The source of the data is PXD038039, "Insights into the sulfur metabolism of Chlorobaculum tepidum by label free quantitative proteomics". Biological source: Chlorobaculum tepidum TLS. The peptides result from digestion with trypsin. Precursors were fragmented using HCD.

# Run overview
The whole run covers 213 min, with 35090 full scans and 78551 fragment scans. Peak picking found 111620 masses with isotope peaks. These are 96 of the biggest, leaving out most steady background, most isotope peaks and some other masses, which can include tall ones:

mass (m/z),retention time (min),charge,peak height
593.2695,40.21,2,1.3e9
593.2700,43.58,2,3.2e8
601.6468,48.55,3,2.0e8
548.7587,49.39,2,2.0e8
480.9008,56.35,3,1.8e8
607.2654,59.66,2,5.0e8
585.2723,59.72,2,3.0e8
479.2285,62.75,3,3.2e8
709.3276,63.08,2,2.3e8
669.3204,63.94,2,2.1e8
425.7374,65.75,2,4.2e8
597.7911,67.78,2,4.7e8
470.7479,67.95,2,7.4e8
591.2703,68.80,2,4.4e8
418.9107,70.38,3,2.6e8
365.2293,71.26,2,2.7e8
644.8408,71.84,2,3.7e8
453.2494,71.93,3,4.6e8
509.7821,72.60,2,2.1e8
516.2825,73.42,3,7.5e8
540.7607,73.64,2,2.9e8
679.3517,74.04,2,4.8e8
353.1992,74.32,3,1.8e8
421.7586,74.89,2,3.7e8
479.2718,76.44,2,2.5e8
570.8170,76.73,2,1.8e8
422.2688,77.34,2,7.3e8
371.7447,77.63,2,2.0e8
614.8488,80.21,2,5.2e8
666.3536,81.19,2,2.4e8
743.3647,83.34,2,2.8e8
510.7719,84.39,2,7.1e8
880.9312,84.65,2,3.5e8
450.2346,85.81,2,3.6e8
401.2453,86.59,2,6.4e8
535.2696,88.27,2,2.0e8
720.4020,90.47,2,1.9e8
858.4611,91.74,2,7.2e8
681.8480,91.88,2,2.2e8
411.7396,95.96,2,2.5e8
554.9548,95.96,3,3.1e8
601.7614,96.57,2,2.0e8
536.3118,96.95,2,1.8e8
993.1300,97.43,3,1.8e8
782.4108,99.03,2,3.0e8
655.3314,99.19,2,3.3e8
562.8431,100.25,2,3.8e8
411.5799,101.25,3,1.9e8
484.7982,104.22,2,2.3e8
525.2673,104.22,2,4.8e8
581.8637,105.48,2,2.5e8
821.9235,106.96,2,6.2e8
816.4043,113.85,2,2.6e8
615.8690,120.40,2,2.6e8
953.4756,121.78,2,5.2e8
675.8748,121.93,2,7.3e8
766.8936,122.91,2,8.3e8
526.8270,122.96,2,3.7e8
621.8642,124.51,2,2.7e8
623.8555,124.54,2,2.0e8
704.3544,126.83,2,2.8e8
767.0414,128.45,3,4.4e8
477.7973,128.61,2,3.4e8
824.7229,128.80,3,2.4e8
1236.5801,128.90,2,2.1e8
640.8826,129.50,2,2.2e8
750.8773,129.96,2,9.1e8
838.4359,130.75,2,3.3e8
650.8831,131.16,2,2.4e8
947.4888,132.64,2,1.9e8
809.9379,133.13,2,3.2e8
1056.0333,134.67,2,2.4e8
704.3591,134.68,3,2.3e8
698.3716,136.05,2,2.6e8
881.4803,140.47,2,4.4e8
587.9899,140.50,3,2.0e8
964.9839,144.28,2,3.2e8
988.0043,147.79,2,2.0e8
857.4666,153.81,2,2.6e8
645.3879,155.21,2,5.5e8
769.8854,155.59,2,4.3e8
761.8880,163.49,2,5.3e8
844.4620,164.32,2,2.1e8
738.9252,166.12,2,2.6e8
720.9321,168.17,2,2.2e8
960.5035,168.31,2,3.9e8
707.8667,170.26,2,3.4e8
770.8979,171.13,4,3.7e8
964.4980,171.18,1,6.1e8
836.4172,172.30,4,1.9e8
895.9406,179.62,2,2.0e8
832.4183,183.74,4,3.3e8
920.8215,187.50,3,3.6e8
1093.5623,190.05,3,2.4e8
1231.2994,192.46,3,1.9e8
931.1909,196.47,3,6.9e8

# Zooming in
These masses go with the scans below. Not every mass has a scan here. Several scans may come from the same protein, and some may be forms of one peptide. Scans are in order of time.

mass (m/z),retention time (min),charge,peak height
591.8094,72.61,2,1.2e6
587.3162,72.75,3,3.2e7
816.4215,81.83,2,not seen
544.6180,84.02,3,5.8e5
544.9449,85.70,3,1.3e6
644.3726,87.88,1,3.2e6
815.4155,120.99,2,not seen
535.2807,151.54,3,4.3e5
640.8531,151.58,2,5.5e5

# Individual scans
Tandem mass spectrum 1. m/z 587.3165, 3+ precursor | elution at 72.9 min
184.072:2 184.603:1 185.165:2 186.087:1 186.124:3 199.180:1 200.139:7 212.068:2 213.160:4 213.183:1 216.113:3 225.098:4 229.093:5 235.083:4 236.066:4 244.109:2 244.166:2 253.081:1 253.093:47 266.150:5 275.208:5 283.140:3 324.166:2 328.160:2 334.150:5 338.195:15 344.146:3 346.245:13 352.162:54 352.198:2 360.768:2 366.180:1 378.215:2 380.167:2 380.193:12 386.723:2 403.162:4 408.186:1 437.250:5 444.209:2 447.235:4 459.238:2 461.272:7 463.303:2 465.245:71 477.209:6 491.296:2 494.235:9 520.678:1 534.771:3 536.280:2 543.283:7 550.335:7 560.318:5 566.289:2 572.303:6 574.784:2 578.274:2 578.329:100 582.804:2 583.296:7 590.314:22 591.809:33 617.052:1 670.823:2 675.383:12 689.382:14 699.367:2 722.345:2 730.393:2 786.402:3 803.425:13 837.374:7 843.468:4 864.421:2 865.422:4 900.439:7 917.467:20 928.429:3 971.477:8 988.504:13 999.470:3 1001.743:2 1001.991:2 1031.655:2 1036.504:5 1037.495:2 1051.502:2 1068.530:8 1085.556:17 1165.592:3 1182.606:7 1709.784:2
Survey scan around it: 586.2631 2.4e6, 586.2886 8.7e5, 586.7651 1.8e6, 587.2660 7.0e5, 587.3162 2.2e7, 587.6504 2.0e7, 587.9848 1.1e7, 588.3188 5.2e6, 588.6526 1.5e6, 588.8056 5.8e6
Peak annotations:
| m/z | ion |
|---|---|
| 578.329 | b5 |
| 465.245 | b4 |
| 352.162 | b3 |
| 253.093 | b2 |
| 591.809 | y11++ |
| 590.314 | y5 |
| 917.467 | y8 |
| 1085.556 | y10 |
| 338.195 | b6++ |
| 689.382 | y6 |
| 346.245 | y3 |
| 803.425 | y7 |
| 988.504 | y9 |
| 380.193 | internal-PPAN |
| 675.383 | b6 |
| 494.235 | internal-PPANN |
| 971.477 | y9-NH3 |
| 1068.530 | y10-NH3 |
| 1182.606 | y11 |
| 583.296 | y11-NH3++ |
| 900.439 | y8-NH3 |
| 461.272 | y4 |
| 550.335 | a5 |
| 543.283 | y10++ |
| 200.139 | internal-AK |
| 572.303 | y5-H2O |
| 560.318 | b5-H2O |
| 275.208 | y2 |
| 334.150 | b3-H2O |
| 266.150 | internal-PPA |
| 437.250 | a4 |
| 229.093 | internal-NN |
| 235.083 | b2-H2O |
| 225.098 | a2 |
| 447.235 | b4-H2O |
| 843.468 | b8 |
| 213.160 | internal-VI |
| 283.140 | internal-PAN |
| 786.402 | y7-NH3 |
| 1165.592 | y11-NH3 |
| 534.771 | y10-NH3++ |
| 344.146 | internal-VED |
| 328.160 | internal-NNV |
| 185.165 | internal-VI-CO |
| 324.166 | a3 |
| 536.280 | b10++ |
| 386.723 | b7++ |
| 459.238 | y8++ |
| 582.804 | y11-H2O++ |
| 463.303 | internal-HVII |
| 444.209 | internal-EDAK |
| 186.087 | internal-AN |
ID: DHVIIPPANNVEDAKK, secure

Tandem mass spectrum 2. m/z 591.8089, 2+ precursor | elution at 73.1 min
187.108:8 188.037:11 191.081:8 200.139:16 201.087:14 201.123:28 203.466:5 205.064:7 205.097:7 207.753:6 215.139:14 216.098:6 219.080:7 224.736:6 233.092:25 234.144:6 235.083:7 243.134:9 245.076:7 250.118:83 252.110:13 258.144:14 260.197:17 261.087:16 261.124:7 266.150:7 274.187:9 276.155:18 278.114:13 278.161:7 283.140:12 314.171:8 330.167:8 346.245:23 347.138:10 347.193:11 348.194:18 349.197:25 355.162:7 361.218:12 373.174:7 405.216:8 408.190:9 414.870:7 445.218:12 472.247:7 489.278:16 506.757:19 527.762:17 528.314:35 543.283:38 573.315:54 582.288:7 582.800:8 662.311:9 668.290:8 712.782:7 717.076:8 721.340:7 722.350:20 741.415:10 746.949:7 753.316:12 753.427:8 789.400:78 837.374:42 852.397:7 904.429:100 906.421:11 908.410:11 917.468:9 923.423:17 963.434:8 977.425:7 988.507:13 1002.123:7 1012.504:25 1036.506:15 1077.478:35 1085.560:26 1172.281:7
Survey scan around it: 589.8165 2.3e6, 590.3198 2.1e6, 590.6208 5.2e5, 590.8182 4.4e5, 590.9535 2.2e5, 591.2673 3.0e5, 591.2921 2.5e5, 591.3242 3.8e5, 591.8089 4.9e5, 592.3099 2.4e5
Against scan 1, the neutral mass is about 577.32 Da lighter. Recurring here: that scan's y3, y8, y9, y10 and y10++. Shifted by that mass: that scan's b8 to 266.150 (b3 here).
Peak annotations:
| m/z | ion |
|---|---|
| 837.374 | b8 |
| 543.283 | y10++ |
| 1085.560 | y10 |
| 346.245 | y3 |
| 722.350 | b7 |
| 1036.506 | b10 |
| 988.507 | y9 |
| 908.410 | b9 |
| 917.468 | y8 |
| 582.800 | prec-H2O++ |
| 266.150 | b3 |
ID: PPANNVEDAKK, secure

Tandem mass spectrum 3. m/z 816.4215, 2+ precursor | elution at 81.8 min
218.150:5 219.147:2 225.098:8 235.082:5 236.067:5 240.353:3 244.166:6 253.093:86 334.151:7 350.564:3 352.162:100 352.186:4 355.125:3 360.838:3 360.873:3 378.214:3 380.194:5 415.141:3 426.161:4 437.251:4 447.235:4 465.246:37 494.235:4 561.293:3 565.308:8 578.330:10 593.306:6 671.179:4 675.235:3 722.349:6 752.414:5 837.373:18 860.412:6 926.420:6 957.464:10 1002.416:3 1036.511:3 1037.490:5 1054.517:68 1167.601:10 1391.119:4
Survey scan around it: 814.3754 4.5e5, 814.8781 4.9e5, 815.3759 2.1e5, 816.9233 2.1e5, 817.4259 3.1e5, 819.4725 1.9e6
Against scan 1, this peptide measures about 128.10 Da lighter. Recurring here: scan 1's b2, b3, b4 and b5. Shifted by that mass: that scan's y3 to 218.150 (y2 here), y6 to 561.293 (y5 here), y9 to 860.412 (y8 here), y10 to 957.464 (y9 here), y11 to 1054.517 (y10 here).
Peak annotations:
| m/z | ion |
|---|---|
| 352.162 | b3 |
| 253.093 | b2 |
| 1054.517 | y10 |
| 465.246 | b4 |
| 957.464 | y9 |
| 578.330 | b5 |
| 1167.601 | y11 |
| 225.098 | a2 |
| 334.151 | b3-H2O |
| 593.306 | internal-PPANNV |
| 860.412 | y8 |
| 218.150 | y2 |
| 380.194 | internal-PPAN |
| 235.082 | b2-H2O |
| 1037.490 | y10-NH3 |
| 447.235 | b4-H2O |
| 437.251 | a4 |
| 494.235 | internal-PPANN |
| 561.293 | y5 |
| 1036.511 | y10-H2O |
ID: DHVIIPPANNVEDAK, secure

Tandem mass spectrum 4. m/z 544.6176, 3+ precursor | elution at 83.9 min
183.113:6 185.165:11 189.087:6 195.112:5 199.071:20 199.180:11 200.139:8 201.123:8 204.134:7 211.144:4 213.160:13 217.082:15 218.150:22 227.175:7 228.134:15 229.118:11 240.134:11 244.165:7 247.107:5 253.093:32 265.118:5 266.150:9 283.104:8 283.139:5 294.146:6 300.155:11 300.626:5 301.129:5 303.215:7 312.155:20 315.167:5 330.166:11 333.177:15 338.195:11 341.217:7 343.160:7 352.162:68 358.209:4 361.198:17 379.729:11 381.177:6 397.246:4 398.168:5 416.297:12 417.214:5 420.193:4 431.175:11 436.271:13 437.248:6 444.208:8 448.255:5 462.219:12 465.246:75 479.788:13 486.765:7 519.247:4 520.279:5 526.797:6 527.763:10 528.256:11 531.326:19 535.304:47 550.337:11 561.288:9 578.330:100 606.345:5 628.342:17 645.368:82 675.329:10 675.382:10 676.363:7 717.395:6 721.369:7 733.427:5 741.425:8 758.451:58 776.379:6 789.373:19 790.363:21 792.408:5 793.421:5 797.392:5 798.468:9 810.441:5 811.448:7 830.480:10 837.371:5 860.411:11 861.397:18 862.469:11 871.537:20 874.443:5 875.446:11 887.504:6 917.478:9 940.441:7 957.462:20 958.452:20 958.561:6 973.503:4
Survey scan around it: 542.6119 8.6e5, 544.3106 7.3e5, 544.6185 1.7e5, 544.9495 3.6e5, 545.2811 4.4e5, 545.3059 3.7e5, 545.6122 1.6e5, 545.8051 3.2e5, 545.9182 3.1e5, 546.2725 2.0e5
Same neutral mass as scan 3, at another charge, but 2 min later. The peaks in common include that scan's b2, b3, b4, b5, y2, y5, y8 and y9.
Peak annotations:
| m/z | ion |
|---|---|
| 578.330 | b5 |
| 465.246 | b4 |
| 352.162 | b3 |
| 253.093 | b2 |
| 218.150 | y2 |
| 957.462 | y9 |
| 789.373 | y7 |
| 333.177 | y3 |
| 462.219 | y4 |
| 860.411 | y8 |
| 550.337 | a5 |
| 338.195 | b6++ |
| 675.382 | b6 |
| 527.763 | y10++ |
| 675.329 | y6 |
| 266.150 | internal-PPA |
| 561.288 | y5 |
| 201.123 | y2-NH3 |
| 444.208 | y4-H2O |
| 200.139 | y2-H2O |
| 343.160 | internal-NVE |
| 940.441 | y9-NH3 |
| 437.248 | a4 |
| 315.167 | y3-H2O |
| 283.139 | internal-PAN |
| 519.247 | y10-NH3++ |
ID: DHVIIPPANNVEDAK, secure

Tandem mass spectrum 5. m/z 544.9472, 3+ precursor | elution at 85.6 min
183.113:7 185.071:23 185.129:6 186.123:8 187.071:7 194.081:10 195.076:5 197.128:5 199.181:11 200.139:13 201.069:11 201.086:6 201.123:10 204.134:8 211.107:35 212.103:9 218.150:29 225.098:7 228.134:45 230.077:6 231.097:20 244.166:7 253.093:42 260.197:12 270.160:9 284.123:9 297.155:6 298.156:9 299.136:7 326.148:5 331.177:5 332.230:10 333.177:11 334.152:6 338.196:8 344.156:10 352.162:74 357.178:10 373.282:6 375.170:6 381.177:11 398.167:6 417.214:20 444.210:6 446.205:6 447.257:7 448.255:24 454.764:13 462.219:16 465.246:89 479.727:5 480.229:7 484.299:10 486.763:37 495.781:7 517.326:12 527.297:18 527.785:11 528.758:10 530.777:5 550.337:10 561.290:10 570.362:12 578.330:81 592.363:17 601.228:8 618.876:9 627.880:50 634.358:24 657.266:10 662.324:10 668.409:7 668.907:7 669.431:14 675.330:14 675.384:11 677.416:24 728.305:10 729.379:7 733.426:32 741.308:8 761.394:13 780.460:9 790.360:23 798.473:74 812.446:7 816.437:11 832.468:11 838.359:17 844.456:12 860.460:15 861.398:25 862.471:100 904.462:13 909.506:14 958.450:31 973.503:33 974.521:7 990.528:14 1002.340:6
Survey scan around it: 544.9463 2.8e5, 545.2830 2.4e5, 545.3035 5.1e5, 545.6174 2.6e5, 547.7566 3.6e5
Against scan 4, this peptide measures about 0.99 Da heavier. Shared peaks include that scan's b5, b6, b6++, y2, y3, y4, y5 and y6. Moved by the same mass: that scan's y7 to 790.360, y8 to 861.398, y9 to 958.450.
Peak annotations:
| m/z | ion |
|---|---|
| 465.246 | b4 |
| 578.330 | b5 |
| 352.162 | b3 |
| 253.093 | b2 |
| 958.450 | y9 |
| 218.150 | y2 |
| 861.398 | y8 |
| 790.360 | y7 |
| 462.219 | y4 |
| 675.330 | y6 |
| 200.139 | y2-H2O |
| 675.384 | b6 |
| 381.177 | internal-PPAN(+0.98) |
| 333.177 | y3 |
| 561.290 | y5 |
| 550.337 | a5 |
| 201.123 | y2-NH3 |
| 284.123 | internal-PAN(+0.98) |
| 338.196 | b6++ |
| 225.098 | a2 |
| 444.210 | y4-H2O |
| 398.167 | internal-PAN(+0.98)N |
| 334.152 | b3-H2O |
| 479.727 | y9++ |
ID: DHVIIPPAN(+0.98)NVEDAK, probable

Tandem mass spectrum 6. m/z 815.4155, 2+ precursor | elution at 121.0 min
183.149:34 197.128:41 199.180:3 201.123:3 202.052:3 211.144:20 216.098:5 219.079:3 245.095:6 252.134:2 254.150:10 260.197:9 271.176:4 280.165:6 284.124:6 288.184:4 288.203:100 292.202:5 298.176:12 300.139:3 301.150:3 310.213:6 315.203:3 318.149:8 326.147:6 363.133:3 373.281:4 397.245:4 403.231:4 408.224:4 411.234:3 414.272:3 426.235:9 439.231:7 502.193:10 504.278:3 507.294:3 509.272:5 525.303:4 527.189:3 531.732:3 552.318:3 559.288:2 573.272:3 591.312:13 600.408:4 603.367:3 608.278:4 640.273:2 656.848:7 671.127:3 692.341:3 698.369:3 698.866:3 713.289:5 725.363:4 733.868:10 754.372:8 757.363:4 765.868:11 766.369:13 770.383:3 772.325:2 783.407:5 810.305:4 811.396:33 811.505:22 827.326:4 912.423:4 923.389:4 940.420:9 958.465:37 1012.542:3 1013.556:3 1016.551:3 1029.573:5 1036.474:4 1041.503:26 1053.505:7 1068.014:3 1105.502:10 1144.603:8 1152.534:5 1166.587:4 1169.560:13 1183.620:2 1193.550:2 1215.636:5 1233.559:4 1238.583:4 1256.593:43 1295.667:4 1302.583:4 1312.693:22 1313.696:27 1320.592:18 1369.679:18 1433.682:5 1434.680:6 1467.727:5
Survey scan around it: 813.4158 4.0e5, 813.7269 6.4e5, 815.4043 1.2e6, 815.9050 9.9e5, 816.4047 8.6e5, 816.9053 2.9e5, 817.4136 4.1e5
Peak annotations:
| m/z | ion |
|---|---|
| 1313.696 | y11 isotope |
| 811.505 | y7 |
| 1312.693 | y11 |
| 254.150 | b3-CH4SO |
| 260.197 | y2 |
| 318.149 | b3 |
| 1144.603 | y9 |
| 656.848 | y11++ |
| 1215.636 | y10 |
| 1029.573 | y8 |
| 1295.667 | y11-NH3 |
| 373.281 | y3 |
| 600.408 | y5 |
| 1012.542 | y8-NH3 |
| 300.139 | b3-H2O |
ID: VAM(+15.99)PADW(+31.99)PNNLLIK, uncertain

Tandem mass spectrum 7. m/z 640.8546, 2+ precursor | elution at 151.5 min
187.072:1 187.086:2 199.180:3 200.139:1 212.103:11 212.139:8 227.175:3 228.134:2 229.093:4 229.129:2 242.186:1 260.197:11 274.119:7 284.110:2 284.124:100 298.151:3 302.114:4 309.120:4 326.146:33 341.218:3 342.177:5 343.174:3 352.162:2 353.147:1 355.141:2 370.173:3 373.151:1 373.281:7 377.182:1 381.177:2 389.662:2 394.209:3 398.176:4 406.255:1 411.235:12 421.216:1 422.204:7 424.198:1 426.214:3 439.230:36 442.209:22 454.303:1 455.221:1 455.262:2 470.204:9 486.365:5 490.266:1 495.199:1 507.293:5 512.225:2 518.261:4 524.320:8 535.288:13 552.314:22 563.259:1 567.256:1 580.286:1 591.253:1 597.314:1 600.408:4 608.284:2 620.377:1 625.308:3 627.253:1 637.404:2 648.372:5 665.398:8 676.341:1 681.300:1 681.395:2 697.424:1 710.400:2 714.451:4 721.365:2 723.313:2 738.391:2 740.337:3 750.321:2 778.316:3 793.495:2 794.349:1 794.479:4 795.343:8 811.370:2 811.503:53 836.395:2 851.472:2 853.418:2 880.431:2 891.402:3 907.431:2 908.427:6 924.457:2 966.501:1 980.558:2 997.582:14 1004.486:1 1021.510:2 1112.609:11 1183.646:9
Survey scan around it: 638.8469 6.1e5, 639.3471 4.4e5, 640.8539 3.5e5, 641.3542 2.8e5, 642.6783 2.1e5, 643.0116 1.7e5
Peak annotations:
| m/z | ion |
|---|---|
| 284.124 | b3 |
| 811.503 | y7 |
| 439.230 | internal-PNNL |
| 326.146 | internal-PNN |
| 552.314 | internal-PNNLL |
| 442.209 | a4 |
| 997.582 | y8 |
| 1112.609 | y9 |
| 212.103 | internal-PN |
| 260.197 | y2 |
| 470.204 | b4 |
| 1183.646 | y10 |
| 795.343 | b7 |
| 665.398 | internal-PNNLLI |
| 274.119 | internal-DW-CO |
| 373.281 | y3 |
| 908.427 | b8 |
| 342.177 | internal-NNL |
| 486.365 | y4 |
| 600.408 | y5 |
| 714.451 | y6 |
| 302.114 | internal-DW |
| 794.479 | y7-NH3 |
| 229.093 | internal-NN |
| 341.218 | internal-NLL |
| 778.316 | b7-NH3 |
| 199.180 | internal-LL-CO |
| 891.402 | b8-NH3 |
| 227.175 | internal-LL |
| 880.431 | a8 |
| 228.134 | internal-NL |
| 455.262 | internal-NNLL |
| 512.225 | internal-WPNN |
| 1021.510 | b9 |
| 980.558 | y8-NH3 |
| 242.186 | y2-H2O |
| 681.300 | b6 |
| 567.256 | b5 |
| 200.139 | internal-NL-CO |
| 373.151 | internal-ADW |
| 406.255 | y7++ |
| 1004.486 | b9-NH3 |
| 187.072 | internal-AD |
| 454.303 | internal-NLLI |
| 697.424 | y6-NH3 |
ID: PADWPNNLLIK, secure

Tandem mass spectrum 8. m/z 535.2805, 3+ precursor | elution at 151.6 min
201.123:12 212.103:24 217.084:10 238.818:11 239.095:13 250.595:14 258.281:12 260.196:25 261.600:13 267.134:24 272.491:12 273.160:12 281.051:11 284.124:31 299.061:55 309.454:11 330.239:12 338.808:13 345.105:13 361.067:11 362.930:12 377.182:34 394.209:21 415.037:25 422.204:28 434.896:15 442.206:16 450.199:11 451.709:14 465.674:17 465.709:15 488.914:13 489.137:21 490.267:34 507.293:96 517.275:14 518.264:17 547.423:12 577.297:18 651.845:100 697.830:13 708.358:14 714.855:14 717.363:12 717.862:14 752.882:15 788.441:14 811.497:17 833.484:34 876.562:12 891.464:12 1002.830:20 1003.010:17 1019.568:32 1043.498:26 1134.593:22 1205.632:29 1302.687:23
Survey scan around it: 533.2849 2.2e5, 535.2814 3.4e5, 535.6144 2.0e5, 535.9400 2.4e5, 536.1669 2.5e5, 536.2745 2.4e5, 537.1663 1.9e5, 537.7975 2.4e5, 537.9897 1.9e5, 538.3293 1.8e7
Peak annotations:
| m/z | ion |
|---|---|
| 651.845 | y11++ |
| 1205.632 | y10 |
| 260.196 | y2 |
| 1302.687 | y11 |
| 1134.593 | y9 |
| 811.497 | y7 |
| 434.896 | y11+++ |
| 752.882 | y13++ |
| 717.862 | y12++ isotope |
| 708.358 | y12-H2O++ |
| 717.363 | y12++ |
ID: VAMPADWPNNLLIK with a sodium ion in place of a proton (+21.982 Da) (unlocalised), probable

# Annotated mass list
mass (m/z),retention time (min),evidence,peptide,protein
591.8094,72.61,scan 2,PPANNVEDAKK,CT1747
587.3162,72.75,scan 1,DHVIIPPANNVEDAKK,CT1747
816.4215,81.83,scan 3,DHVIIPPANNVEDAK,CT1747
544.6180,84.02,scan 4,DHVIIPPANNVEDAK,CT1747
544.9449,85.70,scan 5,DHVIIPPAN(+0.98)NVEDAK,CT1747
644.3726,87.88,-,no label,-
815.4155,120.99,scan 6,VAM(+15.99)PADW(+31.99)PNNLLIK (only a guess),"CT1747, if the peptide is right"
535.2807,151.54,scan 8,"VAMPADWPNNLLIK, carrying a sodium ion in place of a proton (+21.982 Da) at an undetermined site",CT1747
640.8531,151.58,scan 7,PADWPNNLLIK,CT1747

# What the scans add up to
- Scans 1, 2, 3, 4, 5, 7 and 8: 5 peptides of Peroxiredoxin (CT1747, Q8KBN8). These scans cover residues 162-191 of its 211 residues. Scan 6 may belong here too.